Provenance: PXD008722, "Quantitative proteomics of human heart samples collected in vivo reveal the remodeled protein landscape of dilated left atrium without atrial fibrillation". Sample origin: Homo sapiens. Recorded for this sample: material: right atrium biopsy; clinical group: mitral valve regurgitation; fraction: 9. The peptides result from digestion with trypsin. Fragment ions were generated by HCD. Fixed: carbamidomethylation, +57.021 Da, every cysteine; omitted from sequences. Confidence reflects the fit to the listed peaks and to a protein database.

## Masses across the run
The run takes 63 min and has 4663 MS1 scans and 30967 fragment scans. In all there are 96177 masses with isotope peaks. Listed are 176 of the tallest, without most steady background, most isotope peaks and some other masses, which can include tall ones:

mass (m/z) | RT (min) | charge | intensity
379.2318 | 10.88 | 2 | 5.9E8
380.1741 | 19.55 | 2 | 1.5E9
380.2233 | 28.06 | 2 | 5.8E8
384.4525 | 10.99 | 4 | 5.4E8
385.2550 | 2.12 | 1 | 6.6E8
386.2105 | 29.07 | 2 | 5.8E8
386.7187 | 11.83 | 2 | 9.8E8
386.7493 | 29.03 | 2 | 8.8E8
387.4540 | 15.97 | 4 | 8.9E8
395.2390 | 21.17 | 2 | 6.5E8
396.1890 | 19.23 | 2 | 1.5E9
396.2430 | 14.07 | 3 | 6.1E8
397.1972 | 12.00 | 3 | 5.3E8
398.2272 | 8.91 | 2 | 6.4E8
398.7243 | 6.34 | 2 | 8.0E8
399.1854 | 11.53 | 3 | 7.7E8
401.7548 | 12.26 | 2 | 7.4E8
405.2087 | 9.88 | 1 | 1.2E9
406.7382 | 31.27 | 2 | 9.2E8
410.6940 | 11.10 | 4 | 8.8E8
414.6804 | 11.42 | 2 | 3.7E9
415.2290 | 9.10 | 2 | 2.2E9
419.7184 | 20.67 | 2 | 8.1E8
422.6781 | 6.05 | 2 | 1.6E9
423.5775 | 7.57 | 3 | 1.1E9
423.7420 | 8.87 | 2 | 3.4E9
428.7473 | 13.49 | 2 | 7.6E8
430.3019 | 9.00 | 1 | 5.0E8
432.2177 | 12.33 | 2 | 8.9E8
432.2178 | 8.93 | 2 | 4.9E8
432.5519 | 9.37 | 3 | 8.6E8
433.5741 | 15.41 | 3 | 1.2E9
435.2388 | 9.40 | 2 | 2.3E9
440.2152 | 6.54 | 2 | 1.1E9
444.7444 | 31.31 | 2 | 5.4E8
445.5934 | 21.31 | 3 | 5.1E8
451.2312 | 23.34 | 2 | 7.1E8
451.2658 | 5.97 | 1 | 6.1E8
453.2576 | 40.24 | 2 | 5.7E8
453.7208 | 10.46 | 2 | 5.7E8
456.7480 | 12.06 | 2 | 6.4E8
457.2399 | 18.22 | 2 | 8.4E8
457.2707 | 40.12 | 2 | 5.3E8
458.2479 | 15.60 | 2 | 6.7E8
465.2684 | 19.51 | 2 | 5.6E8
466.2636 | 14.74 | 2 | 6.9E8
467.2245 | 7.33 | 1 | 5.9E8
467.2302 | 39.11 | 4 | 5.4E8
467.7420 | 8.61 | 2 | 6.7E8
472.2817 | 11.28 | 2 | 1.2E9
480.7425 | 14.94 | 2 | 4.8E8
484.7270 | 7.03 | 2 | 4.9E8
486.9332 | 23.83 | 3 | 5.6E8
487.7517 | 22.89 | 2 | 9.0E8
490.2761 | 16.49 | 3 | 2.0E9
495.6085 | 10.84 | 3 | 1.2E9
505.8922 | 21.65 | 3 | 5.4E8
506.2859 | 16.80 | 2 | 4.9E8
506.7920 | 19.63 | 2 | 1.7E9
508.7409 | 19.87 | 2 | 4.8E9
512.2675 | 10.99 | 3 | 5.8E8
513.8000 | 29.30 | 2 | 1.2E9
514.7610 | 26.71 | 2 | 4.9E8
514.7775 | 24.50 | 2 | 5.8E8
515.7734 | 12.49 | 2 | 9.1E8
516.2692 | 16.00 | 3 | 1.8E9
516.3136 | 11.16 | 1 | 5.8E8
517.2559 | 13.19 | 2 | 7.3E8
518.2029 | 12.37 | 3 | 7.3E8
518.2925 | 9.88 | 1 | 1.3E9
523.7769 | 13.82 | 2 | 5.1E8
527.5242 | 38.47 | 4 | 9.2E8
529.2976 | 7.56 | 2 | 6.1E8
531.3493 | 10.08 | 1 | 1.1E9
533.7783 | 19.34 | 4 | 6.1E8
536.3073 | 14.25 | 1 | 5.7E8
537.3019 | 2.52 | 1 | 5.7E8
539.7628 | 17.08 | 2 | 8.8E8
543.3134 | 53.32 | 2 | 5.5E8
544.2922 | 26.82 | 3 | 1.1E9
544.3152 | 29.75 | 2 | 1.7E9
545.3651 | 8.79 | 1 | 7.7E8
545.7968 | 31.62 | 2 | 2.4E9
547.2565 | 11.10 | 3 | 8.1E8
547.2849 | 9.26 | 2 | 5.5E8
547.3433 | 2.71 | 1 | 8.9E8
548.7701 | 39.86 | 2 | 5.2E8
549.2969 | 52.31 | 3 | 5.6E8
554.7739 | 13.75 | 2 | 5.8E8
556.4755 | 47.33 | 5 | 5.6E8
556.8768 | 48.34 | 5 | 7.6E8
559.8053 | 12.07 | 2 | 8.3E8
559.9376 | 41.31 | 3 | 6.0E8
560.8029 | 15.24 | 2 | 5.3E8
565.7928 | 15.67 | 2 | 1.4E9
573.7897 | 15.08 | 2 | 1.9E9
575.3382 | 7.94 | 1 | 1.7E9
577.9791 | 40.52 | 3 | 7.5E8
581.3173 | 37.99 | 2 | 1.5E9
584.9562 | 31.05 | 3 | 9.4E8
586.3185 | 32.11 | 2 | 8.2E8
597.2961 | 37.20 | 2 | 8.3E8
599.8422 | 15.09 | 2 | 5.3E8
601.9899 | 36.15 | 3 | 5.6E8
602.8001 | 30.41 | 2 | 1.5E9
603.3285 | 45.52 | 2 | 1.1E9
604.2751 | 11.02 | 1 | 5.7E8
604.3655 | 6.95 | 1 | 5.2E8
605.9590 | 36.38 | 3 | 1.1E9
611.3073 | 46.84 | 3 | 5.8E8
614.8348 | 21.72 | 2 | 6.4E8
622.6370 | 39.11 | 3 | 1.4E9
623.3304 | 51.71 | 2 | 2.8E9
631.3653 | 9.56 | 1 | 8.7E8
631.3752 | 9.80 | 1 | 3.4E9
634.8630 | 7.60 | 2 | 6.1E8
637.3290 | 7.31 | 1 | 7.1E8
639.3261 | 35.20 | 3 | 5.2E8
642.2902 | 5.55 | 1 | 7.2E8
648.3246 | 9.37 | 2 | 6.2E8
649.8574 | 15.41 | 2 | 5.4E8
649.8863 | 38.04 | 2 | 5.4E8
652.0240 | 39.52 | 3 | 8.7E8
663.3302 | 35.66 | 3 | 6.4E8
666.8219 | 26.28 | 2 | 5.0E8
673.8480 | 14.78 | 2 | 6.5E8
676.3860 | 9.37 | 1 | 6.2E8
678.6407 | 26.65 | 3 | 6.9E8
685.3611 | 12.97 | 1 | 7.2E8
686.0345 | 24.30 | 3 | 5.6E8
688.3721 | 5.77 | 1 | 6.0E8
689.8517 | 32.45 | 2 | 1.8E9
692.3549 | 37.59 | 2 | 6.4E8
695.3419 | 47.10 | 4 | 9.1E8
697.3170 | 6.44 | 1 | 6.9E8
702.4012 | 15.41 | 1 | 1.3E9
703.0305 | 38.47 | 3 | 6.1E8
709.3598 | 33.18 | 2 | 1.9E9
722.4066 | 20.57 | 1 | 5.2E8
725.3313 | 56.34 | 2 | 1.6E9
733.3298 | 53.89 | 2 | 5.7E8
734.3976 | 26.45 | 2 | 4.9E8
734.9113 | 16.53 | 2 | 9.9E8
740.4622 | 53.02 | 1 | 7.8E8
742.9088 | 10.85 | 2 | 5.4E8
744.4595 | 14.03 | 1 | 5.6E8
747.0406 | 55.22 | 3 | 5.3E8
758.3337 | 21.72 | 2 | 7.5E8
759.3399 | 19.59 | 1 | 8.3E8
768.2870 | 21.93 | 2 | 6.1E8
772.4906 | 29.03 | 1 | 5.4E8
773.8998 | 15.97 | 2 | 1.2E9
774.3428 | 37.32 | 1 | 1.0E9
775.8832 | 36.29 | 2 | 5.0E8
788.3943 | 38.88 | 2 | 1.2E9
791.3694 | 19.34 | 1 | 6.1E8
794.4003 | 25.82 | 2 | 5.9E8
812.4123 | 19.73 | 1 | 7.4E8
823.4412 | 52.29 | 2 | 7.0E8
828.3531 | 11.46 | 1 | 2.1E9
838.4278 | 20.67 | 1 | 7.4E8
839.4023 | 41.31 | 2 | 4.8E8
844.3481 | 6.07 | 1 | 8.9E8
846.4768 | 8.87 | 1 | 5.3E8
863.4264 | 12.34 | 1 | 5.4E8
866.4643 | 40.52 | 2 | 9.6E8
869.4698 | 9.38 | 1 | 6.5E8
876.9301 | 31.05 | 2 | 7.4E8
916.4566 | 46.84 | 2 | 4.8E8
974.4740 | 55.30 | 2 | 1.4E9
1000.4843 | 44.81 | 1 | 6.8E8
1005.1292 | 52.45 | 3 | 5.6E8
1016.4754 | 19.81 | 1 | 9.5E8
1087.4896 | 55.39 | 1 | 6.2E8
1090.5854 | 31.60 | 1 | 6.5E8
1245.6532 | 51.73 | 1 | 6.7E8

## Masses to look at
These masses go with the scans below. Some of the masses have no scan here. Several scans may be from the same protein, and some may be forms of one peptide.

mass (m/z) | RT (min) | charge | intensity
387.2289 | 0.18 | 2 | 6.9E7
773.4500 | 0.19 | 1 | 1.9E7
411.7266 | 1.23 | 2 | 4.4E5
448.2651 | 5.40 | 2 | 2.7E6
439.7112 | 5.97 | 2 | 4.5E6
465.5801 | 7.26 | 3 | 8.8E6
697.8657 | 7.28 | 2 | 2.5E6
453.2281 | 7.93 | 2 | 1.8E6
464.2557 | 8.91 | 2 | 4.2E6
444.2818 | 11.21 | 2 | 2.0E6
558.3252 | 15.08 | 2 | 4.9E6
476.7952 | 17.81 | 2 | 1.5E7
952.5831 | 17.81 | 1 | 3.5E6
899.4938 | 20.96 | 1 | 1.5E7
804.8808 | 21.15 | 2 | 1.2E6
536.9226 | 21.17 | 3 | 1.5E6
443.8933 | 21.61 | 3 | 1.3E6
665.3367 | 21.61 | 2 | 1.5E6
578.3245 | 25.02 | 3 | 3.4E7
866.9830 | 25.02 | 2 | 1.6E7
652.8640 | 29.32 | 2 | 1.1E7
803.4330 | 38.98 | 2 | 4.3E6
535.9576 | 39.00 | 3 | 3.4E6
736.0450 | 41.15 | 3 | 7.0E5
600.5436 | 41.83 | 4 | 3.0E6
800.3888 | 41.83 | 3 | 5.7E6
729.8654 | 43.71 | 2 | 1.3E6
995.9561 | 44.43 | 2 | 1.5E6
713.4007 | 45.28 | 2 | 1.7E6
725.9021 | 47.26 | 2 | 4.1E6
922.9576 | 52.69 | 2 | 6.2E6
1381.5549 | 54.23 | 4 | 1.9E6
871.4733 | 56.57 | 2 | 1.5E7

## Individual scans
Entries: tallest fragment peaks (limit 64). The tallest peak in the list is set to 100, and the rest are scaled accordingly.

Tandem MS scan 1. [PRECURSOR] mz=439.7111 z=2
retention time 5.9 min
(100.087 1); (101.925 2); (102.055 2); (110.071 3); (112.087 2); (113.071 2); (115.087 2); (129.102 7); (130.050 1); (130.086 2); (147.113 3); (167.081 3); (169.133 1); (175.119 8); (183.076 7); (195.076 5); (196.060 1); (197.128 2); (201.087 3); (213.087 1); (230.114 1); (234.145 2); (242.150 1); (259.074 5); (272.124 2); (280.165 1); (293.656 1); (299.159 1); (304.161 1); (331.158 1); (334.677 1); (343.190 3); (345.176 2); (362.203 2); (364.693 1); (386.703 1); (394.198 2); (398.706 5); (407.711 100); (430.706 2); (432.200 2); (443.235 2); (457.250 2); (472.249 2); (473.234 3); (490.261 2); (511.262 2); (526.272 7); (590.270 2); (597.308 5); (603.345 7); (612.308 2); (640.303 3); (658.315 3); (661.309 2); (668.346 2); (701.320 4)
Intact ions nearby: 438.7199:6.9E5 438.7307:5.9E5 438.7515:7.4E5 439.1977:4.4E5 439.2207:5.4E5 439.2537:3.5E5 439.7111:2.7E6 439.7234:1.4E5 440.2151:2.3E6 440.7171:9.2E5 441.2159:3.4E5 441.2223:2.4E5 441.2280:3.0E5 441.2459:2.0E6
Peptide call: (ac)-SAAM(ox)RER
Estimated confidence: 90%
Alternatives: -
Source protein: Receptor expression-enhancing protein 5 (REEP5, Q00765)
Peak annotations: [(407.711, "p-CH4SO++"), (175.119, "y(1)"), (183.076, "b(2)-H2O"), (201.087, "b(2)"), (640.303, "b(6)-CH4SO"), (112.087, "immonium R-NH3"), (430.706, "p-H2O++"), (661.309, "y(5)-NH3"), (590.270, "y(4)-NH3"), (272.124, "b(3)"), (443.235, "y(3)-NH3"), (102.055, "a(1)"), (511.262, "b(5)-CH4SO"), (130.050, "b(1)"), (304.161, "y(2)"), (331.158, "y(5)-NH3++")]

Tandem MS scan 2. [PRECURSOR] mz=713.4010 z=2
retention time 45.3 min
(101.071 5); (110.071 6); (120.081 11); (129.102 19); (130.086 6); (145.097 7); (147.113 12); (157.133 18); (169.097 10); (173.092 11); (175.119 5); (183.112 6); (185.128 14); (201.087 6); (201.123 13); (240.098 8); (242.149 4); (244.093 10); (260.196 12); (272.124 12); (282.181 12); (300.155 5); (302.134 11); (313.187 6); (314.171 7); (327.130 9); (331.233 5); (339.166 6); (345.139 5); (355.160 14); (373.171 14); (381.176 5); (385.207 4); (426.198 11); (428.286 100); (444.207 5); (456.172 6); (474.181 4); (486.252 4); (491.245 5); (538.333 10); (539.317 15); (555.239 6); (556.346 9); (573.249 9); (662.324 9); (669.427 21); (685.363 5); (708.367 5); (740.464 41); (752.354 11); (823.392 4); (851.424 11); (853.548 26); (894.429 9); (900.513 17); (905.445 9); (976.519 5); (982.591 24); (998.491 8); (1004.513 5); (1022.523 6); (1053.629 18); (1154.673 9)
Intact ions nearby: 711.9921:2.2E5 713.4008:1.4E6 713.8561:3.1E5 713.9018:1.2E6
Peptide call: GDVTAQ(deam)IALQPALK
Estimated confidence: 99%
Alternatives: -
Source protein: Superoxide dismutase [Mn], mitochondrial (SOD2, P04179)
Peak annotations: [(428.286, "y(4)"), (740.464, "y(7)"), (853.548, "y(8)"), (982.591, "y(9)"), (669.427, "y(6)"), (129.102, "y(1)-H2O"), (157.133, "internal IA-CO"), (1053.629, "y(10)"), (539.317, "y(5)-NH3"), (185.128, "internal IA"), (373.171, "b(4)"), (355.160, "b(4)-H2O"), (201.123, "internal VT"), (272.124, "b(3)"), (147.113, "y(1)"), (282.181, "internal PAL"), (260.196, "y(2)"), (173.092, "internal TA"), (426.198, "b(5)-H2O"), (302.134, "internal TAQ(deam)"), (169.097, "internal PA"), (556.346, "y(5)"), (573.249, "b(6)"), (1154.673, "y(11)"), (314.171, "internal AQ(deam)I"), (145.097, "internal TA-CO"), (201.087, "internal AQ(deam)"), (555.239, "b(6)-H2O"), (130.086, "y(1)-NH3"), (183.112, "internal VT-H2O"), (313.187, "internal ALQ"), (444.207, "b(5)"), (101.071, "immonium Q"), (331.233, "y(3)"), (242.149, "internal LQ"), (385.207, "internal AQ(deam)IA")]

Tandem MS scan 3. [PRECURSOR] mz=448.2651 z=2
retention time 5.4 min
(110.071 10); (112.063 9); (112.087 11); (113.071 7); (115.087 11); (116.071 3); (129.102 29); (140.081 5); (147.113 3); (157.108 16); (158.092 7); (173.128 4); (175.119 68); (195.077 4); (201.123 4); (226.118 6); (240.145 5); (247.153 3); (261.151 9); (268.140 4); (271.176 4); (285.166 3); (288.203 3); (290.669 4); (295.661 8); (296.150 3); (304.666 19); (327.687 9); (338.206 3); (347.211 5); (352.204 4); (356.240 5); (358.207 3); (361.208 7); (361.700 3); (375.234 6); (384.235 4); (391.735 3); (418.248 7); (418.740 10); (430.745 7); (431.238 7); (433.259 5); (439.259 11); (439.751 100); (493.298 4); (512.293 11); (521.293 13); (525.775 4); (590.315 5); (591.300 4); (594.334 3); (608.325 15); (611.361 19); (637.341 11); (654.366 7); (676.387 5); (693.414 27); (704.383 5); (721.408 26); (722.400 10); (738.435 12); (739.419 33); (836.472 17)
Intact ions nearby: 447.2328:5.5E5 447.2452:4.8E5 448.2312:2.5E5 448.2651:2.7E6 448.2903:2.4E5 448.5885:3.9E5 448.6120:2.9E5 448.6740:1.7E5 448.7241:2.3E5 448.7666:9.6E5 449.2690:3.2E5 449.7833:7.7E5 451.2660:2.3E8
Peptide call: RQVHSLR
Estimated confidence: 99%
Alternatives: -
Source protein: von Willebrand factor A domain-containing protein 8 (VWA8, A3KMH1)
Peak annotations: [(439.751, "p-NH3++"), (175.119, "y(1)"), (739.419, "y(6)"), (693.414, "a(6)"), (721.408, "b(6)"), (304.666, "b(5)++"), (611.361, "y(5)"), (157.108, "y(1)-H2O"), (608.325, "b(5)"), (521.293, "b(4)"), (439.259, "p-H2O++"), (512.293, "y(4)"), (112.087, "immonium R-NH3"), (110.071, "immonium H"), (261.151, "b(4)++"), (295.661, "b(5)-H2O++"), (158.092, "y(1)-NH3"), (361.208, "b(6)++"), (375.234, "y(3)"), (704.383, "b(6)-NH3"), (590.315, "b(5)-H2O"), (356.240, "a(3)"), (268.140, "b(2)-NH3"), (173.128, "internal SL-CO"), (384.235, "b(3)"), (201.123, "internal SL"), (271.176, "y(2)-NH3"), (352.204, "b(6)-H2O++"), (591.300, "b(5)-NH3"), (493.298, "a(4)"), (288.203, "y(2)"), (296.150, "b(5)-NH3++"), (358.207, "y(3)-NH3"), (361.700, "y(6)-NH3++"), (594.334, "y(5)-NH3"), (285.166, "b(2)")]

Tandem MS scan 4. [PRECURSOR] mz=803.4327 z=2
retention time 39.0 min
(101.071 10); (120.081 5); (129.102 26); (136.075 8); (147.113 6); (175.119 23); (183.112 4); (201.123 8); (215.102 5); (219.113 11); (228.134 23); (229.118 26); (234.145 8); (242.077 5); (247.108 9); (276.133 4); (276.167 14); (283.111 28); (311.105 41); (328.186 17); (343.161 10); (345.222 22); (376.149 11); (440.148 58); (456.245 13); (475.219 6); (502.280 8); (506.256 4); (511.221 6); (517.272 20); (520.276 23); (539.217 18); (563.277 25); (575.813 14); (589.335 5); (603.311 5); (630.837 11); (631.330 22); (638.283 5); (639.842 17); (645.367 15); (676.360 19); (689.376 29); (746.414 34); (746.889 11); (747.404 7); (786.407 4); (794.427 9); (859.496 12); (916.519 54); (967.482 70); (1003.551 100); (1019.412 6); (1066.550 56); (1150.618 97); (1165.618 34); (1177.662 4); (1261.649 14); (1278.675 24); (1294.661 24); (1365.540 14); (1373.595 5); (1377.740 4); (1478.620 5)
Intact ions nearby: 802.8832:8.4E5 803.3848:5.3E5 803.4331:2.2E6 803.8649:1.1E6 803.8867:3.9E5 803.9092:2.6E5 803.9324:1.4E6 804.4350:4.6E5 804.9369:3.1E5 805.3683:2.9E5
Peptide call: LDVQFSGLTKGDAVR
Estimated confidence: 99%
Alternatives: -
Source protein: Filamin-A (FLNA, P21333)
Peak annotations: [(1003.551, "y(10)"), (1150.618, "y(11)"), (916.519, "y(9)"), (746.414, "y(7)"), (689.376, "y(13)++"), (229.118, "b(2)"), (1278.675, "y(12)"), (228.134, "internal VQ"), (175.119, "y(1)"), (345.222, "y(3)"), (517.272, "y(5)"), (639.842, "y(12)++"), (328.186, "b(3)"), (645.367, "y(6)"), (1261.649, "b(12)"), (575.813, "y(11)++"), (456.245, "b(4)"), (859.496, "y(8)"), (746.889, "y(14)++"), (630.837, "y(12)-H2O++"), (101.071, "immonium Q"), (343.161, "internal DVQ"), (794.427, "p-H2O++"), (201.123, "a(2)"), (502.280, "y(10)++"), (603.311, "b(5)"), (120.081, "immonium F"), (215.102, "internal DV"), (1377.740, "y(13)"), (276.133, "internal QF")]

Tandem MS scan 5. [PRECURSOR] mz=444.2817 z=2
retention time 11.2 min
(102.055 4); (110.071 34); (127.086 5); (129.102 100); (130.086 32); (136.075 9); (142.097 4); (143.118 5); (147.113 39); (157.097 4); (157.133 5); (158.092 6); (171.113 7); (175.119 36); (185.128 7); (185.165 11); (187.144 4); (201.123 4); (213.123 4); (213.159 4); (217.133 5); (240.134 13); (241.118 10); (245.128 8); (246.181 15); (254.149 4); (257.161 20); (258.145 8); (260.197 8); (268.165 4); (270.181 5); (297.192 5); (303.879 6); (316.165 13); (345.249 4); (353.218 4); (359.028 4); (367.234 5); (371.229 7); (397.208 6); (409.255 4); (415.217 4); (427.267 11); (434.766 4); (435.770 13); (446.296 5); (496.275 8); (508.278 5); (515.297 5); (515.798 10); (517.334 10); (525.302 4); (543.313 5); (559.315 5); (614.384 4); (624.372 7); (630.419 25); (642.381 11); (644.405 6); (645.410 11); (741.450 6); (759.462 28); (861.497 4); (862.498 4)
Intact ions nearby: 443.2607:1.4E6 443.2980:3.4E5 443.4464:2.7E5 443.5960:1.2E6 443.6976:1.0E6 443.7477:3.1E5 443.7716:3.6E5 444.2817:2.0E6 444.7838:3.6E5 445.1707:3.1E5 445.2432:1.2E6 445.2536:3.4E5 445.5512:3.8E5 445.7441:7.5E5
Peptide call: EKLEKLK
Estimated confidence: 30%
Alternatives: KEISVAIK (30%)
More than one peptide fits the precursor and some of the fragments.
Peak annotations (top candidate): [(129.102, "y(1)-H2O"), (147.113, "y(1)"), (130.086, "y(1)-NH3"), (630.419, "y(5)"), (240.134, "b(2)-H2O"), (435.770, "p-NH3++"), (241.118, "b(2)-NH3"), (517.334, "y(4)"), (260.197, "y(2)"), (258.145, "b(2)"), (371.229, "b(3)"), (741.450, "b(6)"), (353.218, "b(3)-H2O"), (102.055, "a(1)")]

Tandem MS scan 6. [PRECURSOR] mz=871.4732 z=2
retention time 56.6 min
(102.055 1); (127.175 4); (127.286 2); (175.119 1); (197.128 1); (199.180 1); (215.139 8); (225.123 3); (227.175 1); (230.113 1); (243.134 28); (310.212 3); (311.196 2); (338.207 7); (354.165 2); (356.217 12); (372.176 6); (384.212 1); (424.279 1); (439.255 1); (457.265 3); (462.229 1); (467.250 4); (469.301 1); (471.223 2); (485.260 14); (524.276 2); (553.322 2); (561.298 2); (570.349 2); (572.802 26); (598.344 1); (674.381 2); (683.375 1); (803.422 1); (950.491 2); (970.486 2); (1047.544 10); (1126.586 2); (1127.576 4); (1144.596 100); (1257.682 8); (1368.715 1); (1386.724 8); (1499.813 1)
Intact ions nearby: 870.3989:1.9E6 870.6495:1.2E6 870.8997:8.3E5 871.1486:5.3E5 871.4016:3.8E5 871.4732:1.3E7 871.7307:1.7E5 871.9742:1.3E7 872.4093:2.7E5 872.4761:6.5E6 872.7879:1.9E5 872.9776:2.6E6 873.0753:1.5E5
Peptide call: ELIELPPFEIVTGER
Estimated confidence: 99%
Alternatives: -
Source protein: C->U-editing enzyme APOBEC-2 (APOBEC2, Q9Y235)
Peak annotations: [(1144.596, "y(10)"), (243.134, "b(2)"), (572.802, "y(10)++"), (485.260, "b(4)"), (356.217, "b(3)"), (1047.544, "y(9)"), (215.139, "a(2)"), (1257.682, "y(11)"), (1386.724, "y(12)"), (338.207, "b(3)-H2O"), (467.250, "b(4)-H2O"), (1127.576, "y(10)-NH3"), (225.123, "b(2)-H2O"), (457.265, "a(4)"), (674.381, "y(6)"), (524.276, "y(9)++"), (570.349, "a(5)"), (1126.586, "y(10)-H2O"), (561.298, "y(5)"), (950.491, "y(8)"), (471.223, "internal PPFE"), (1499.813, "y(13)"), (227.175, "internal LI"), (803.422, "y(7)"), (1368.715, "y(12)-H2O"), (462.229, "y(4)"), (175.119, "y(1)"), (683.375, "internal PPFEIV"), (598.344, "b(5)"), (199.180, "internal LI-CO"), (469.301, "internal LIEL"), (102.055, "a(1)")]

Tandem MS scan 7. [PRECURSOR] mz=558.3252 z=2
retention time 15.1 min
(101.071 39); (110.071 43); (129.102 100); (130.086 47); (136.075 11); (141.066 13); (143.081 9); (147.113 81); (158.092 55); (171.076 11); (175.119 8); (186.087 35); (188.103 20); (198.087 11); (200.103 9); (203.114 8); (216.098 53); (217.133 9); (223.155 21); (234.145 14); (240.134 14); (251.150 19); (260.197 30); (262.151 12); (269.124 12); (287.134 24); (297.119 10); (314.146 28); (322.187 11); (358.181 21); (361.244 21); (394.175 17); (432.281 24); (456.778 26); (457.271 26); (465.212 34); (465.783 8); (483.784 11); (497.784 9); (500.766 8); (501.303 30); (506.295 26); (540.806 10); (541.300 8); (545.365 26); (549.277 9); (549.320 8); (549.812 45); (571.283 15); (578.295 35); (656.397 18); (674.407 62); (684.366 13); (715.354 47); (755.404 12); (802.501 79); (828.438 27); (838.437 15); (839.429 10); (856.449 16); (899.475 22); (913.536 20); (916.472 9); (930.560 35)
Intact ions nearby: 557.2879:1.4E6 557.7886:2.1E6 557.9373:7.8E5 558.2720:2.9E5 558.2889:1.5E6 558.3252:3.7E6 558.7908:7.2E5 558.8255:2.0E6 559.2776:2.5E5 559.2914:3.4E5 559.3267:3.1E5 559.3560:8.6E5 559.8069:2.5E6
Peptide call: NAQKEIATLK
Estimated confidence: 99%
Alternatives: -
Source protein: Nucleoprotein TPR (TPR, P12270)
Peak annotations: [(129.102, "y(1)-H2O"), (147.113, "y(1)"), (802.501, "y(7)"), (674.407, "y(6)"), (158.092, "a(2)"), (130.086, "y(1)-NH3"), (549.812, "p-NH3++"), (101.071, "immonium Q"), (930.560, "y(8)"), (186.087, "b(2)"), (260.197, "y(2)"), (501.303, "y(9)++"), (314.146, "b(3)"), (457.271, "y(8)-NH3++"), (545.365, "y(5)"), (456.778, "y(8)-H2O++"), (432.281, "y(4)"), (361.244, "y(3)"), (913.536, "y(8)-NH3"), (656.397, "y(6)-H2O"), (856.449, "b(8)"), (571.283, "b(5)"), (838.437, "b(8)-H2O"), (684.366, "b(6)"), (755.404, "b(7)"), (297.119, "b(3)-NH3"), (839.429, "b(8)-NH3"), (200.103, "internal AQ"), (549.320, "p-H2O++"), (465.783, "y(8)++")]

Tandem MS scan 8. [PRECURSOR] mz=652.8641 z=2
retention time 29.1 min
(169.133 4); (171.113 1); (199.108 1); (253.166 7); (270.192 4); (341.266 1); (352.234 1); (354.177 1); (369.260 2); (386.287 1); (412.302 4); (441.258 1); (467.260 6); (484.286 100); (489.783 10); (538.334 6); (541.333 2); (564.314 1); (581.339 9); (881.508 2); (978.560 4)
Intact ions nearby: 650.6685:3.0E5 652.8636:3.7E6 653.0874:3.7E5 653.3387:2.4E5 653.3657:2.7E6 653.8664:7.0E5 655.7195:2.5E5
Peptide call: GAPTPPAATPPSLK
Estimated confidence: 60%
Alternatives: -
Source protein: Nascent polypeptide-associated complex subunit alpha, muscle-specific form (NACA, E9PAV3), if the peptide is right
Peak annotations: [(489.783, "y(10)++"), (978.560, "y(10)"), (881.508, "y(9)"), (541.333, "y(5)"), (441.258, "y(9)++")]

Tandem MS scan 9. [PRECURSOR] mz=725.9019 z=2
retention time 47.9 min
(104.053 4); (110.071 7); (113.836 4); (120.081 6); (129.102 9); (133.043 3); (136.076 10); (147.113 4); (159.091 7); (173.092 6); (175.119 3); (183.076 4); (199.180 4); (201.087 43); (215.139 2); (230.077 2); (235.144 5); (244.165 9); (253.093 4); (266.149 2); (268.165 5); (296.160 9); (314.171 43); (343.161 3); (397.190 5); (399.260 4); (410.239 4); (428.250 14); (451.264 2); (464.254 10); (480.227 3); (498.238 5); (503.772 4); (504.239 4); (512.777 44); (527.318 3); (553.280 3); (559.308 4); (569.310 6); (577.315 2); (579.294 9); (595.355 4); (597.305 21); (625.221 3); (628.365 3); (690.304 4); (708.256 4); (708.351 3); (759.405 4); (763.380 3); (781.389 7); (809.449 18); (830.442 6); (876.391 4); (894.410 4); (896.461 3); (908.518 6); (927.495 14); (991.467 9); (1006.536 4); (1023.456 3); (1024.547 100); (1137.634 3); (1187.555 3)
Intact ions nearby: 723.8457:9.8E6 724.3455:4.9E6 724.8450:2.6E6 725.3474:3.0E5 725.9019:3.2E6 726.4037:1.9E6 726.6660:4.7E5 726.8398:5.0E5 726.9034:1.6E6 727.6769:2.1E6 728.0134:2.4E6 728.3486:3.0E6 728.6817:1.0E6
Peptide call: EALIPPAMTVPSPK
Estimated confidence: 99%
Alternatives: -
Source protein: Nascent polypeptide-associated complex subunit alpha, muscle-specific form (NACA, E9PAV3)
Peak annotations: [(1024.547, "y(10)"), (512.777, "y(10)++"), (314.171, "b(3)"), (201.087, "b(2)"), (597.305, "internal PPAMTV"), (428.250, "y(4)"), (927.495, "y(9)"), (464.254, "y(9)++"), (296.160, "b(3)-H2O"), (129.102, "y(1)-H2O"), (244.165, "y(2)"), (173.092, "a(2)"), (830.442, "y(8)"), (498.238, "internal PPAMT"), (397.190, "internal PPAM"), (183.076, "b(2)-H2O"), (104.053, "immonium M"), (503.772, "y(10)-H2O++"), (759.405, "y(7)"), (147.113, "y(1)"), (1006.536, "y(10)-H2O"), (410.239, "y(4)-H2O"), (628.365, "y(6)"), (1137.634, "y(11)"), (527.318, "y(5)"), (266.149, "internal PPA")]

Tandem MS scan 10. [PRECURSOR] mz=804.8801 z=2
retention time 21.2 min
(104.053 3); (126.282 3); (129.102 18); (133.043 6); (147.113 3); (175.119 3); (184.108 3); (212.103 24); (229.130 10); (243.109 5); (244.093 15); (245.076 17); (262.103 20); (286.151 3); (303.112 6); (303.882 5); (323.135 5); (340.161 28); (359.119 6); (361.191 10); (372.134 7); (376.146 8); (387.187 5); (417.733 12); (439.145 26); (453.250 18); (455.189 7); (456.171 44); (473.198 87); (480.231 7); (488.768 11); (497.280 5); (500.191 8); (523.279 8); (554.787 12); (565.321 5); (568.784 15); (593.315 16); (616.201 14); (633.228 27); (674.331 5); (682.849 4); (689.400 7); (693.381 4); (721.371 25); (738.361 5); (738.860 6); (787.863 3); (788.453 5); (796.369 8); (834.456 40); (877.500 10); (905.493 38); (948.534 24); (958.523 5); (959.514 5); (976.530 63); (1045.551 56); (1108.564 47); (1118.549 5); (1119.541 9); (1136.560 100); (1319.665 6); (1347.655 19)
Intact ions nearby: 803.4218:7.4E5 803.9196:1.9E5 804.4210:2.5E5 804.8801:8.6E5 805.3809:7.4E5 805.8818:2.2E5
Peptide call: ERGHLQIAACPNQD
Estimated confidence: 98%
Alternatives: -
Source protein: Superoxide dismutase [Mn], mitochondrial (SOD2, P04179)
Peak annotations: [(1136.560, "b(10)"), (473.198, "y(4)"), (976.530, "b(9)"), (1108.564, "a(10)"), (456.171, "y(4)-NH3"), (834.456, "b(7)"), (905.493, "b(8)"), (340.161, "internal PNQ"), (633.228, "y(5)"), (721.371, "b(6)"), (948.534, "a(9)"), (212.103, "internal PN"), (262.103, "y(2)"), (1347.655, "b(12)"), (453.250, "b(8)++"), (245.076, "y(2)-NH3"), (593.315, "b(5)"), (244.093, "y(2)-H2O"), (568.784, "b(10)++"), (616.201, "y(5)-NH3"), (417.733, "b(7)++"), (488.768, "b(9)++"), (877.500, "a(8)"), (1119.541, "b(10)-NH3"), (376.146, "y(3)"), (796.369, "p-NH3++"), (500.191, "internal CPNQ"), (480.231, "b(4)"), (372.134, "internal CPN"), (455.189, "y(4)-H2O"), (133.043, "immonium C(cam)"), (1319.665, "a(12)"), (359.119, "y(3)-NH3"), (738.860, "b(13)++ isotope"), (303.112, "internal AAC"), (1118.549, "b(10)-H2O"), (738.361, "b(13)++"), (565.321, "a(5)"), (958.523, "b(9)-H2O"), (243.109, "internal NQ"), (674.331, "b(12)++"), (693.381, "a(6)"), (184.108, "internal PN-CO"), (286.151, "b(2)")]

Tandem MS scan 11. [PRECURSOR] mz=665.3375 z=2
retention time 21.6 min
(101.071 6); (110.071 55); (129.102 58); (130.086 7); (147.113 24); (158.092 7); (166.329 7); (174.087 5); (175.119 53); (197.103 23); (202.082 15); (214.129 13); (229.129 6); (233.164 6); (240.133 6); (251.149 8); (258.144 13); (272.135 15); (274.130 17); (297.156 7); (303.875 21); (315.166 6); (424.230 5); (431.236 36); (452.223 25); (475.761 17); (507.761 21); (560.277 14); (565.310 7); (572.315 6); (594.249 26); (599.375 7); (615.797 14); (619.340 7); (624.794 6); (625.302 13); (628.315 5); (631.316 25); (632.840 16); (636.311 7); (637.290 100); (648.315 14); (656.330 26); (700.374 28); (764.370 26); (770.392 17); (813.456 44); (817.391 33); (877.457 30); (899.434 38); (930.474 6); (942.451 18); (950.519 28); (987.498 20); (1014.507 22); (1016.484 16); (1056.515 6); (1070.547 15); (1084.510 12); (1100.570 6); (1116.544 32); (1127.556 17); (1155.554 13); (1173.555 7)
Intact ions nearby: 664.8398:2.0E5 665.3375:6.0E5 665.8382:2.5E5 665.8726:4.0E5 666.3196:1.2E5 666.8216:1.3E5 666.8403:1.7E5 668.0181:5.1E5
Peptide call: GREGLWAEGQAR
Estimated confidence: 99%
Alternatives: -
Source protein: Synemin (SYNM, O15061)
Peak annotations: [(175.119, "y(1)"), (899.434, "b(8)"), (431.236, "y(4)"), (817.391, "y(7)"), (1116.544, "y(10)"), (656.330, "p-H2O++"), (631.316, "y(6)"), (197.103, "b(2)-NH3"), (987.498, "y(9)"), (770.392, "b(7)"), (1127.556, "a(11)"), (560.277, "y(5)"), (1155.554, "b(11)"), (214.129, "b(2)"), (1084.510, "b(10)"), (158.092, "y(1)-NH3"), (930.474, "y(8)"), (1056.515, "a(10)"), (229.129, "y(2)-NH3"), (101.071, "immonium Q"), (628.315, "y(11)-NH3++")]

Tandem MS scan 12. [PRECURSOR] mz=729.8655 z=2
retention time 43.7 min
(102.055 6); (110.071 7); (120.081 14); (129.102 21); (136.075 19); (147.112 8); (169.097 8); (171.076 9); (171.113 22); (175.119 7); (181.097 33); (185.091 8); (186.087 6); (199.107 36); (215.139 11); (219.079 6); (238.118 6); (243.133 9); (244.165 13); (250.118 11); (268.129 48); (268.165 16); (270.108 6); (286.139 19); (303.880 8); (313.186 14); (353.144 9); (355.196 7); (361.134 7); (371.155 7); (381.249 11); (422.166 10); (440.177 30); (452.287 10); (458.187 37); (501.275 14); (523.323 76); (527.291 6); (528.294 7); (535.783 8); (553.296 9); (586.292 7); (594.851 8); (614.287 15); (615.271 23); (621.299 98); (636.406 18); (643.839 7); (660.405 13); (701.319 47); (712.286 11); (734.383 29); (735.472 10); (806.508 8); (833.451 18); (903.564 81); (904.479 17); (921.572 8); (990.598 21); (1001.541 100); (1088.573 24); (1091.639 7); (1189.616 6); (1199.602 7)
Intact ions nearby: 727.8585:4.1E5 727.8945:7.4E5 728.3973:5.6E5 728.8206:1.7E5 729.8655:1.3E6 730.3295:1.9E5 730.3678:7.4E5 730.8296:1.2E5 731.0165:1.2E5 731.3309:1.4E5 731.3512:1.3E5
Peptide call: GDPTSPAVIPLS(ph)PK
Estimated confidence: 98%
Alternatives: -
Source protein: Nascent polypeptide-associated complex subunit alpha, muscle-specific form (NACA, E9PAV3)
Peak annotations: [(1001.541, "y(9)"), (621.299, "y(5)"), (903.564, "y(9)-H3PO4"), (523.323, "y(5)-H3PO4"), (268.129, "internal PTS-H2O"), (458.187, "b(5)"), (199.107, "internal PT"), (181.097, "internal PT-H2O"), (440.177, "b(5)-H2O"), (734.383, "y(6)"), (1088.573, "y(10)"), (171.113, "internal AV"), (990.598, "y(10)-H3PO4"), (129.102, "y(1)-H2O"), (286.139, "internal PTS"), (833.451, "y(7)"), (636.406, "y(6)-H3PO4"), (268.165, "internal PAV"), (313.186, "y(3)-H3PO4"), (501.275, "y(9)++"), (244.165, "y(2)"), (381.249, "internal PAVI"), (452.287, "y(9)-H3PO4++"), (735.472, "y(7)-H3PO4"), (553.296, "internal PTSPAV"), (353.144, "b(4)-H2O"), (169.097, "internal PA"), (806.508, "y(8)-H3PO4"), (147.112, "y(1)"), (185.091, "internal SP"), (594.851, "y(12)-H3PO4++"), (535.783, "y(10)-H2O++"), (371.155, "b(4)"), (355.196, "internal SPAV"), (643.839, "y(12)++"), (1091.639, "y(11)-H3PO4"), (270.108, "b(3)"), (1189.616, "y(11)")]

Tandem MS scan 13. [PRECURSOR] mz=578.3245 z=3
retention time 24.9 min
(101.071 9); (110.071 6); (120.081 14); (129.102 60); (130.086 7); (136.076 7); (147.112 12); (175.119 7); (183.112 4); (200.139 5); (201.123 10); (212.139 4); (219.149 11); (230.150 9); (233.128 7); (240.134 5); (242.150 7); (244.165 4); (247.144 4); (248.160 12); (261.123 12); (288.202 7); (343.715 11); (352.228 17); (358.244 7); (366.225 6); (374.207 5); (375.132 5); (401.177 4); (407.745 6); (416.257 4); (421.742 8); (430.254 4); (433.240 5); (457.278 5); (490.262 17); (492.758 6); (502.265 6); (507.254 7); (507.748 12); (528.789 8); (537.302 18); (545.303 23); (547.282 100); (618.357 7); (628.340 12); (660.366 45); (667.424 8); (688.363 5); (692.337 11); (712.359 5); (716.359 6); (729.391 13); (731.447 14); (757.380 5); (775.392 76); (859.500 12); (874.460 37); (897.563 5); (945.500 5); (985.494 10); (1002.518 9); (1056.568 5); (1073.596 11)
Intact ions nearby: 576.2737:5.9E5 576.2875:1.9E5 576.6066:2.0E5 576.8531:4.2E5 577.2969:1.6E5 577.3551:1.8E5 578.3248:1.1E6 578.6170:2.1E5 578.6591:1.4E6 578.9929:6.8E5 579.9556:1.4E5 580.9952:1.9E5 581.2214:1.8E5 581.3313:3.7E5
Peptide call: KTKPYIQVDIGGGQTK
Estimated confidence: 99%
Alternatives: -
Source protein: Endoplasmic reticulum chaperone BiP (HSPA5, P11021)
Peak annotations: [(547.282, "y(6)"), (775.392, "y(8)"), (129.102, "y(1)-H2O"), (660.366, "y(7)"), (874.460, "y(9)"), (537.302, "b(9)++"), (490.262, "y(5)"), (731.447, "b(6)"), (261.123, "internal PY"), (248.160, "y(2)"), (859.500, "b(7)"), (147.112, "y(1)"), (219.149, "b(4)-H2O++"), (1073.596, "b(9)"), (985.494, "y(10)-NH3"), (230.150, "b(2)"), (1002.518, "y(10)"), (101.071, "immonium Q"), (528.789, "b(9)-NH3++"), (421.742, "b(7)-NH3++"), (136.076, "immonium Y"), (233.128, "internal PY-CO"), (130.086, "y(1)-NH3"), (242.150, "internal IQ"), (618.357, "b(5)"), (358.244, "b(3)"), (502.265, "internal PYIQ"), (716.359, "internal PYIQVD"), (492.758, "y(10)-H2O++"), (366.225, "b(6)++"), (374.207, "internal PYI"), (433.240, "y(4)"), (688.363, "y(13)++"), (757.380, "y(8)-H2O"), (1056.568, "b(9)-NH3"), (430.254, "b(7)++"), (212.139, "b(2)-H2O")]

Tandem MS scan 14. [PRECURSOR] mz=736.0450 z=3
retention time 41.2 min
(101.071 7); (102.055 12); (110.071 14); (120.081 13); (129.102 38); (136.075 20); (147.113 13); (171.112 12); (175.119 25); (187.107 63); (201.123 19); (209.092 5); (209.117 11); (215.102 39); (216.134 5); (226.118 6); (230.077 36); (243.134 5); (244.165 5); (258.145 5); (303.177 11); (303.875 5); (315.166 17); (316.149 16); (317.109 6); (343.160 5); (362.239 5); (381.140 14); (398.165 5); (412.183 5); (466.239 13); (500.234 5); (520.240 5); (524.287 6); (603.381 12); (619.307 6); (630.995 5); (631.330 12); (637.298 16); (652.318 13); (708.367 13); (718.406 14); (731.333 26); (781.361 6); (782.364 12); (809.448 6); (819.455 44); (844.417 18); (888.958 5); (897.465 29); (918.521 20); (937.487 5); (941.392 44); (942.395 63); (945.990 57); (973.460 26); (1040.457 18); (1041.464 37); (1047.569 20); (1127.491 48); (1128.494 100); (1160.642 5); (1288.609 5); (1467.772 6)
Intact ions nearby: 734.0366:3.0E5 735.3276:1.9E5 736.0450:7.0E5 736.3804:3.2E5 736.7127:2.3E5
Peptide call: DVTPPQTSGYIEVTDLQSKK
Estimated confidence: 99%
Alternatives: -
Source protein: von Willebrand factor A domain-containing protein 8 (VWA8, A3KMH1)
Peak annotations: [(187.107, "a(2)"), (945.990, "y(17)++"), (819.455, "y(7)"), (215.102, "b(2)"), (129.102, "y(1)-H2O"), (897.465, "y(16)++"), (1047.569, "y(9)"), (918.521, "y(8)"), (136.075, "immonium Y"), (316.149, "b(3)"), (718.406, "y(6)"), (147.113, "y(1)"), (102.055, "immonium E"), (603.381, "y(5)"), (101.071, "immonium Q"), (524.287, "y(9)++"), (1467.772, "y(13)"), (1160.642, "y(10)"), (630.995, "y(17)+++"), (1288.609, "b(12)"), (362.239, "y(3)"), (888.958, "y(16)-NH3++"), (937.487, "y(17)-NH3++")]

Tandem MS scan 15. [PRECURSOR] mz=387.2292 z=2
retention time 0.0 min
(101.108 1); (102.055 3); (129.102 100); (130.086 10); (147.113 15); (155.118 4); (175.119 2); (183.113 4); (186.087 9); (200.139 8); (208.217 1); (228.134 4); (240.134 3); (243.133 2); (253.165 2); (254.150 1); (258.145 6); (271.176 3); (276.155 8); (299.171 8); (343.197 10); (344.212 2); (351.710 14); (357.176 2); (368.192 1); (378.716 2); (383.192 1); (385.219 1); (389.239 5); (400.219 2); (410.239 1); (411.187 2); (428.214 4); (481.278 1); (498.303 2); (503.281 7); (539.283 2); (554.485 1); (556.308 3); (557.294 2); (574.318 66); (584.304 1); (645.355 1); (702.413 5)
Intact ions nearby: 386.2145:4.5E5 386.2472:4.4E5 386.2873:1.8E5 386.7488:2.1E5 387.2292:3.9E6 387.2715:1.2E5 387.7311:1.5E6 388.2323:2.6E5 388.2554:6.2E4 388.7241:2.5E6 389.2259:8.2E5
Peptide call: AKANLEK
Estimated confidence: 90%
Alternatives: -
Peak annotations: [(129.102, "y(1)-H2O"), (574.318, "y(5)"), (147.113, "y(1)"), (351.710, "y(6)++"), (343.197, "y(6)-NH3++"), (130.086, "y(1)-NH3"), (186.087, "internal AN"), (299.171, "internal ANL"), (276.155, "y(2)"), (200.139, "b(2)"), (503.281, "y(4)"), (258.145, "y(2)-H2O"), (389.239, "y(3)"), (702.413, "y(6)"), (228.134, "internal NL"), (183.113, "b(2)-NH3"), (428.214, "internal ANLE"), (556.308, "y(5)-H2O"), (271.176, "b(3)"), (102.055, "immonium E"), (498.303, "b(5)"), (243.133, "internal LE"), (378.716, "p-NH3++"), (557.294, "y(5)-NH3"), (253.165, "b(3)-H2O"), (357.176, "internal NLE"), (368.192, "b(4)-NH3"), (481.278, "b(5)-NH3"), (254.150, "b(3)-NH3"), (101.108, "immonium K"), (385.219, "b(4)")]

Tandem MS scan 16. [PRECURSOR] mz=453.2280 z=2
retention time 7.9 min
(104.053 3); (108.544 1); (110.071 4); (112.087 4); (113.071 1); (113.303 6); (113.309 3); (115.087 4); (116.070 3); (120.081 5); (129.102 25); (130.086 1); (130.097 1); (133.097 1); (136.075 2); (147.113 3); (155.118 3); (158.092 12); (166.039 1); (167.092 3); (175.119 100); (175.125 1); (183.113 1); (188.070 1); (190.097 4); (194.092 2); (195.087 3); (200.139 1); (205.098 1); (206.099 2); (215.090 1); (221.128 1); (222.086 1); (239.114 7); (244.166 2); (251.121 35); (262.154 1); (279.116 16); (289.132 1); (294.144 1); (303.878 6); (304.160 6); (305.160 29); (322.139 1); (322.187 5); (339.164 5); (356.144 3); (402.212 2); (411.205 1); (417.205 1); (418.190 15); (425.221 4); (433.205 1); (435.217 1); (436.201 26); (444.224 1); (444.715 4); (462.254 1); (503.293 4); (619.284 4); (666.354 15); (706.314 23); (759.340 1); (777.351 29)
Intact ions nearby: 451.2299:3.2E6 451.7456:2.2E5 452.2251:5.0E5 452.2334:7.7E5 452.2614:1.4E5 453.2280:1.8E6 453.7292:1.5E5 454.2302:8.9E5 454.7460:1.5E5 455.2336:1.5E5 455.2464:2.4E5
Peptide call: KASWEER
Estimated confidence: 99%
Alternatives: -
Source protein: Nucleoprotein TPR (TPR, P12270) (or a close relative)
Peak annotations: [(175.119, "y(1)"), (777.351, "y(6)"), (706.314, "y(5)"), (158.092, "y(1)-NH3"), (304.160, "y(2)"), (112.087, "immonium R-NH3"), (444.715, "p-NH3++"), (619.284, "y(4)"), (200.139, "b(2)"), (433.205, "y(3)"), (183.113, "b(2)-NH3"), (759.340, "y(6)-H2O"), (444.224, "p-H2O++")]

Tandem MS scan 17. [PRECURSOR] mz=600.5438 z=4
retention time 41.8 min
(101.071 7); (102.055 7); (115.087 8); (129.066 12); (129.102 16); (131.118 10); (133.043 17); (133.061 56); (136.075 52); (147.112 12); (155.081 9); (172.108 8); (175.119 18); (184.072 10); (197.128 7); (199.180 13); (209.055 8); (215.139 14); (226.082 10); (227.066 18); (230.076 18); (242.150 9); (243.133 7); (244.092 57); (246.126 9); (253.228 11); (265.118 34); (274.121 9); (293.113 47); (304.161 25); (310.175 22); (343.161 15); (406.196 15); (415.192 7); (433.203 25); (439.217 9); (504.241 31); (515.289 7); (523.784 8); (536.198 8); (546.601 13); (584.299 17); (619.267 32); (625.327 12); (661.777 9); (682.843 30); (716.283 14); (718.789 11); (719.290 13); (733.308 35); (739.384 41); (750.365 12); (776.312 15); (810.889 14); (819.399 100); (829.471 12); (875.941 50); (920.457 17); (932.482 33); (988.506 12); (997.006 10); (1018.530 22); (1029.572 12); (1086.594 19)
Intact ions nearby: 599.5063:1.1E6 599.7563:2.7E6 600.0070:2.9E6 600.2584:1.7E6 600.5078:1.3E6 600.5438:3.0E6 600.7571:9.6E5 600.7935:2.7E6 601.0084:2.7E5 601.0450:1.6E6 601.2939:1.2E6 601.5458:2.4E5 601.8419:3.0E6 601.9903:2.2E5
Peptide call: DQYELLCLDNTRKPVDEYK
Estimated confidence: 99%
Alternatives: -
Source protein: Serotransferrin (TF, P02787)
Peak annotations: [(819.399, "y(13)++"), (244.092, "b(2)"), (136.075, "immonium Y"), (875.941, "y(14)++"), (293.113, "internal YE"), (739.384, "y(12)++"), (265.118, "internal YE-CO"), (932.482, "y(15)++"), (682.843, "y(11)++"), (310.175, "y(2)"), (227.066, "b(2)-NH3"), (230.076, "internal DN"), (133.043, "immonium C(cam)"), (584.299, "y(14)+++"), (129.102, "y(1)-H2O"), (343.161, "internal LDN"), (406.196, "internal YEL"), (810.889, "y(13)-NH3++"), (215.139, "internal EL-CO"), (546.601, "y(13)+++"), (625.327, "y(10)++"), (750.365, "y(6)"), (147.112, "y(1)"), (997.006, "y(16)++"), (226.082, "b(2)-H2O"), (246.126, "internal LC-CO"), (274.121, "internal LC"), (439.217, "y(3)"), (536.198, "b(4)"), (102.055, "immonium E"), (243.133, "internal EL"), (101.071, "immonium Q"), (197.128, "internal PV")]

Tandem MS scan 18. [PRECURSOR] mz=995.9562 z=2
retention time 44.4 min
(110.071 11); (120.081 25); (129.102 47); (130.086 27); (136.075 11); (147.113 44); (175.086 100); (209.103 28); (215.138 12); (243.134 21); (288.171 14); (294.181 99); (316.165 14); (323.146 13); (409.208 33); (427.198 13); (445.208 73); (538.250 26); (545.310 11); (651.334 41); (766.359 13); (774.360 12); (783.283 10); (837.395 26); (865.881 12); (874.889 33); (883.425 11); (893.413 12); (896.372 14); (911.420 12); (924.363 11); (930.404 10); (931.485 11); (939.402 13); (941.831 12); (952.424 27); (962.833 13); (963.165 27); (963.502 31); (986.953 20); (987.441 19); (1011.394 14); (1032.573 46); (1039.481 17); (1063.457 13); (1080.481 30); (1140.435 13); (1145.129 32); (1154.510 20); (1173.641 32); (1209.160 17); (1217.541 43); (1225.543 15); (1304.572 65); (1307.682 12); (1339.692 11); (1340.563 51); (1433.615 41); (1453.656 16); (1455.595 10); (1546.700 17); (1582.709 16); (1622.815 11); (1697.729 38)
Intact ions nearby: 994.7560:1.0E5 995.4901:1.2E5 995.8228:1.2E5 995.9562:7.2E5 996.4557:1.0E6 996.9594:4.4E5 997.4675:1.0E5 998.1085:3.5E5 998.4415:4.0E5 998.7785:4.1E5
Peptide call: IEW(ox)LESHQDADIEDFK
Estimated confidence: 90%
Alternatives: -
Source protein: Endoplasmic reticulum chaperone BiP (HSPA5, P11021)
Peak annotations: [(294.181, "y(2)"), (445.208, "b(3)"), (1304.572, "y(11)"), (1340.563, "b(11)"), (129.102, "y(1)-H2O"), (147.113, "y(1)"), (1217.541, "y(10)"), (1433.615, "y(12)"), (651.334, "y(5)"), (1697.729, "b(14)"), (874.889, "y(14)++"), (409.208, "y(3)"), (1080.481, "y(9)"), (130.086, "y(1)-NH3"), (952.424, "y(8)"), (538.250, "y(4)"), (837.395, "y(7)"), (120.081, "immonium F"), (243.134, "b(2)"), (1154.510, "b(9)"), (986.953, "p-H2O++"), (987.441, "p-NH3++"), (1546.700, "y(13)"), (1039.481, "b(8)"), (1453.656, "b(12)"), (1582.709, "b(13)"), (1225.543, "b(10)"), (316.165, "internal W(ox)L"), (288.171, "internal W(ox)L-CO"), (939.402, "y(15)++"), (766.359, "y(6)"), (427.198, "b(3)-H2O"), (1063.457, "y(9)-NH3"), (893.413, "b(7)-H2O"), (774.360, "b(6)"), (215.138, "a(2)"), (911.420, "b(7)"), (865.881, "y(14)-H2O++"), (110.071, "immonium H"), (883.425, "a(7)"), (930.404, "y(15)-H2O++")]

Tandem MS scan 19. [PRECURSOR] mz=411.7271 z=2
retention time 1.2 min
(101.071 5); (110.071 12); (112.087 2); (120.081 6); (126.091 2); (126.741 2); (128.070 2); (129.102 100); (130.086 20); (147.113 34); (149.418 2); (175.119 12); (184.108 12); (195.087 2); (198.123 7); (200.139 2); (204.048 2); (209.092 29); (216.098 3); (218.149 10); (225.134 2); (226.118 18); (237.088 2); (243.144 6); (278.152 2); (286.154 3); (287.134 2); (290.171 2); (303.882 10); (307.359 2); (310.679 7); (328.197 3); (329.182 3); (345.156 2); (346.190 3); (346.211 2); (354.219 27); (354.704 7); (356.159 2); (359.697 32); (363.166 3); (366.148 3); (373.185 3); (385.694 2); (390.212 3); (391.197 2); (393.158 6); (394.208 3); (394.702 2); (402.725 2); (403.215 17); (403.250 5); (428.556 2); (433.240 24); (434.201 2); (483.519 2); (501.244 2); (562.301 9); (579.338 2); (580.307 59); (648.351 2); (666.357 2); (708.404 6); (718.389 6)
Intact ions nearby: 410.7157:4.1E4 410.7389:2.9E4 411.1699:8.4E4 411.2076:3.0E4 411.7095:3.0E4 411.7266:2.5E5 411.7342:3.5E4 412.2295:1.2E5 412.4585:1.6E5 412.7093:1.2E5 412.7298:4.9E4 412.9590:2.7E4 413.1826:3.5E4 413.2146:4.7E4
Peptide call: NKFSQAK
Estimated confidence: 99%
Alternatives: -
Source protein: PSME3-interacting protein (PSME3IP1, Q9GZU8)
Peak annotations: [(129.102, "y(1)-H2O"), (580.307, "y(5)"), (147.113, "y(1)"), (433.240, "y(4)"), (130.086, "y(1)-NH3"), (226.118, "b(2)-NH3"), (403.215, "p-NH3++"), (218.149, "y(2)"), (562.301, "y(5)-H2O"), (354.704, "y(6)++"), (708.404, "y(6)"), (243.144, "b(2)"), (120.081, "immonium F"), (101.071, "immonium Q"), (346.190, "y(6)-NH3++"), (390.212, "b(3)"), (363.166, "internal FSQ"), (329.182, "y(3)-NH3"), (216.098, "internal SQ"), (328.197, "y(3)-H2O"), (373.185, "b(3)-NH3"), (402.725, "p-H2O++"), (346.211, "y(3)"), (200.139, "y(2)-H2O"), (434.201, "internal FSQA"), (225.134, "b(2)-H2O"), (345.156, "internal FSQ-H2O"), (287.134, "internal SQA")]

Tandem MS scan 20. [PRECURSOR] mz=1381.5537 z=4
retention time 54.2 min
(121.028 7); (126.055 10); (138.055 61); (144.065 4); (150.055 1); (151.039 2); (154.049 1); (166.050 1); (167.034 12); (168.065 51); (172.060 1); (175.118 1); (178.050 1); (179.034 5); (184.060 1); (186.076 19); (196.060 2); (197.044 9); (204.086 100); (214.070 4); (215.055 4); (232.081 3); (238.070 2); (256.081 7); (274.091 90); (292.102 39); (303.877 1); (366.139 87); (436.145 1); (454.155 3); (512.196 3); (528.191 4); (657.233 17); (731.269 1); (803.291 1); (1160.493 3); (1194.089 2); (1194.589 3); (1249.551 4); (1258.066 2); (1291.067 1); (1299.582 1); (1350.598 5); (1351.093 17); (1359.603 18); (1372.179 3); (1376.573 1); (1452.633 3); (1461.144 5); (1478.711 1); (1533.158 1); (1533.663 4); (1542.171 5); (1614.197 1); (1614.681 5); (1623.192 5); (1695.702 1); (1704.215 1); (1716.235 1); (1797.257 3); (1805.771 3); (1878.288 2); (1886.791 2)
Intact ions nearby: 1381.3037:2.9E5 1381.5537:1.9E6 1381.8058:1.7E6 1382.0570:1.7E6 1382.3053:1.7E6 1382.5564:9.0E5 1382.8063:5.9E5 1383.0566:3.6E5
Peptide call: not identified

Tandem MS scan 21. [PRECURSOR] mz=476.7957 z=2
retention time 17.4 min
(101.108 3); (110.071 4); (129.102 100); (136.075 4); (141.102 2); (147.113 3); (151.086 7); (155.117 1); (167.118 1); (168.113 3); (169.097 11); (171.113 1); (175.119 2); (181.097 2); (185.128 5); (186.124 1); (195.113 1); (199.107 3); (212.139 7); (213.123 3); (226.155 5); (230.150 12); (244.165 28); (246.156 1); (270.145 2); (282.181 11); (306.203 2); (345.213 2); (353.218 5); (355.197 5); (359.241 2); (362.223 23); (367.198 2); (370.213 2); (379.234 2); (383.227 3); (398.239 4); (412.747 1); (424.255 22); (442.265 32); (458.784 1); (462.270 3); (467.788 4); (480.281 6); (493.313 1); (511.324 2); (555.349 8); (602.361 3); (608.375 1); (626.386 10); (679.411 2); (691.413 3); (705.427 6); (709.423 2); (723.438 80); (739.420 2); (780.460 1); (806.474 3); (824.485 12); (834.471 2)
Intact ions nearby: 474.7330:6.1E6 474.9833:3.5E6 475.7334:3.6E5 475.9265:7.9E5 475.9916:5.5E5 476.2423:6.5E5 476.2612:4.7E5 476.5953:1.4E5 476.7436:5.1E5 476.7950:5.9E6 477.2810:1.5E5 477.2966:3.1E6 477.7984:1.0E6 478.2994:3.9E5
Peptide call: KTPAIPTPK
Estimated confidence: 99%
Alternatives: -
Source protein: Nascent polypeptide-associated complex subunit alpha, muscle-specific form (NACA, E9PAV3)
Peak annotations: [(129.102, "y(1)-H2O"), (723.438, "y(7)"), (442.265, "y(4)"), (244.165, "y(2)"), (362.223, "y(7)++"), (424.255, "y(4)-H2O"), (230.150, "b(2)"), (824.485, "y(8)"), (169.097, "internal PA"), (282.181, "internal PAI"), (626.386, "y(6)"), (555.349, "y(5)"), (212.139, "b(2)-H2O"), (705.427, "y(7)-H2O"), (480.281, "internal PAIPT"), (185.128, "internal AI"), (226.155, "y(2)-H2O"), (353.218, "y(7)-H2O++"), (467.788, "p-H2O++"), (398.239, "b(4)"), (147.113, "y(1)"), (806.474, "b(8)"), (213.123, "b(2)-NH3"), (101.108, "a(1)"), (691.413, "b(7)-H2O"), (383.227, "internal TPAI"), (199.107, "internal TP"), (270.145, "internal TPA"), (141.102, "internal PA-CO"), (511.324, "b(5)"), (345.213, "y(3)"), (709.423, "b(7)"), (379.234, "internal PAIP"), (181.097, "internal TP-H2O"), (171.113, "internal TP-CO"), (493.313, "b(5)-H2O"), (608.375, "b(6)"), (412.747, "y(8)++")]

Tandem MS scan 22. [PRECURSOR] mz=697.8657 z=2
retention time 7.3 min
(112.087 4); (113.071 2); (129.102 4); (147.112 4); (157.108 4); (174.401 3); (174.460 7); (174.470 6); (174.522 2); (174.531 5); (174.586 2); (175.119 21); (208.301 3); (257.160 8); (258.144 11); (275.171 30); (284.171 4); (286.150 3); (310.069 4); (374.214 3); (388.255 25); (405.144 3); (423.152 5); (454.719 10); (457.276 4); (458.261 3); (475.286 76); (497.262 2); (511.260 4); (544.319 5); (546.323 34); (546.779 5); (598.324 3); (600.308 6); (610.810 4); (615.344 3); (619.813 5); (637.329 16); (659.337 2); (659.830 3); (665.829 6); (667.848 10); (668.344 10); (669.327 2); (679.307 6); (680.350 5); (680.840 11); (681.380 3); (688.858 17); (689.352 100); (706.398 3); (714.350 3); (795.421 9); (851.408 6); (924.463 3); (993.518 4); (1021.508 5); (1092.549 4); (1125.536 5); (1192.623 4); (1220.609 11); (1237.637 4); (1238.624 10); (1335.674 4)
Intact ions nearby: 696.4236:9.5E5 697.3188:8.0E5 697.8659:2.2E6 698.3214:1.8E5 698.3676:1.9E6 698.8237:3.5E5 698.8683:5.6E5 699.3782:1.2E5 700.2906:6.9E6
Peptide call: RLSNENHGIAQR
Estimated confidence: 99%
Alternatives: -
Source protein: Inter-alpha-trypsin inhibitor heavy chain H2 (ITIH2, P19823)
Peak annotations: [(689.352, "p-NH3++"), (175.119, "y(1)"), (688.858, "p-H2O++"), (1220.609, "b(11)"), (454.719, "b(8)++"), (1238.624, "y(11)"), (795.421, "y(7)"), (600.308, "b(5)"), (851.408, "b(7)"), (1125.536, "y(10)"), (1021.508, "b(9)"), (544.319, "y(5)"), (546.779, "b(10)++"), (619.813, "y(11)++"), (157.108, "y(1)-H2O"), (511.260, "b(9)++"), (610.810, "b(11)++"), (112.087, "immonium R-NH3"), (1092.549, "b(10)"), (993.518, "a(9)"), (681.380, "y(6)"), (714.350, "b(6)"), (374.214, "y(3)"), (286.150, "y(2)-NH3"), (924.463, "y(8)")]

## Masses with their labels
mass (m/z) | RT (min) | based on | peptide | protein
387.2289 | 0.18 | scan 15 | AKANLEK | -
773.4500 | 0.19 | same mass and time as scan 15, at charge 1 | AKANLEK | -
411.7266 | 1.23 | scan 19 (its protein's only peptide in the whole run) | NKFSQAK | PSME3IP1 (rests on one peptide)
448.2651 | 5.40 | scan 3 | RQVHSLR | VWA8
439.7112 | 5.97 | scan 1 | (ac)-SAAM(ox)RER | REEP5
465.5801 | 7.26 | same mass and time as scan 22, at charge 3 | RLSNENHGIAQR | ITIH2
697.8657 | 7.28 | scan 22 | RLSNENHGIAQR | ITIH2
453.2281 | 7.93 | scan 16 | KASWEER | TPR (or a close relative)
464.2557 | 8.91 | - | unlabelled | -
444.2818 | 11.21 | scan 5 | EKLEKLK (only a guess) | -
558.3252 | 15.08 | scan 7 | NAQKEIATLK | TPR
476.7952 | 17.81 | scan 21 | KTPAIPTPK | NACA
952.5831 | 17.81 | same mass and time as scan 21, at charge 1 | KTPAIPTPK | NACA
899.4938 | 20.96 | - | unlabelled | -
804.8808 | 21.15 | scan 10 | ERGHLQIAACPNQD | SOD2
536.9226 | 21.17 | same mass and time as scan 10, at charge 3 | ERGHLQIAACPNQD | SOD2
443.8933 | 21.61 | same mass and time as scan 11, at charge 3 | GREGLWAEGQAR | SYNM
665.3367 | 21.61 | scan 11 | GREGLWAEGQAR | SYNM
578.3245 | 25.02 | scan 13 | KTKPYIQVDIGGGQTK | HSPA5
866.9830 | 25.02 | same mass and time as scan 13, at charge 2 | KTKPYIQVDIGGGQTK | HSPA5
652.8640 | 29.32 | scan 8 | GAPTPPAATPPSLK (uncertain) | NACA, if the peptide is right
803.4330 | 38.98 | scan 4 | LDVQFSGLTKGDAVR | FLNA
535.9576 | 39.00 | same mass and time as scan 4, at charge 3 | LDVQFSGLTKGDAVR | FLNA
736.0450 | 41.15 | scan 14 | DVTPPQTSGYIEVTDLQSKK | VWA8
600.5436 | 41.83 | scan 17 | DQYELLCLDNTRKPVDEYK | TF
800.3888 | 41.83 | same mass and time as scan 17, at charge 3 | DQYELLCLDNTRKPVDEYK | TF
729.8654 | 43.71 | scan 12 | GDPTSPAVIPLS(ph)PK | NACA
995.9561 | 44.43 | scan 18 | IEW(ox)LESHQDADIEDFK | HSPA5
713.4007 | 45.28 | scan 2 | GDVTAQ(deam)IALQPALK | SOD2
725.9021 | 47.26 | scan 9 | EALIPPAMTVPSPK | NACA
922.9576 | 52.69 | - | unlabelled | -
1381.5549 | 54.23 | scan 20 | unlabelled | -
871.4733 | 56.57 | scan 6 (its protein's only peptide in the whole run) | ELIELPPFEIVTGER | APOBEC2 (rests on one peptide)

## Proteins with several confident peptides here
- Scans 2 and 10: 2 peptides of Superoxide dismutase [Mn], mitochondrial (SOD2, P04179). These scans cover residues 76-89 and 155-168 of its 222 residues.
- Scans 3 and 14: 2 peptides of von Willebrand factor A domain-containing protein 8 (VWA8, A3KMH1). These scans cover residues 1443-1462 and 1649-1655 of its 1905 residues.
- Scans 7 and 16: 2 peptides of Nucleoprotein TPR (TPR, P12270). These scans cover residues 896-905 and 1128-1134 of its 2363 residues. 1 of the peptides could also come from a close relative.
- Scans 9, 12 and 21: 3 peptides of Nascent polypeptide-associated complex subunit alpha, muscle-specific form (NACA, E9PAV3). These scans cover residues 1400-1413 and 1546-1568 of its 2078 residues. Scan 8 may belong here too.
- Scans 13 and 18: 2 peptides of Endoplasmic reticulum chaperone BiP (HSPA5, P11021). These scans cover residues 123-138 and 602-617 of its 654 residues.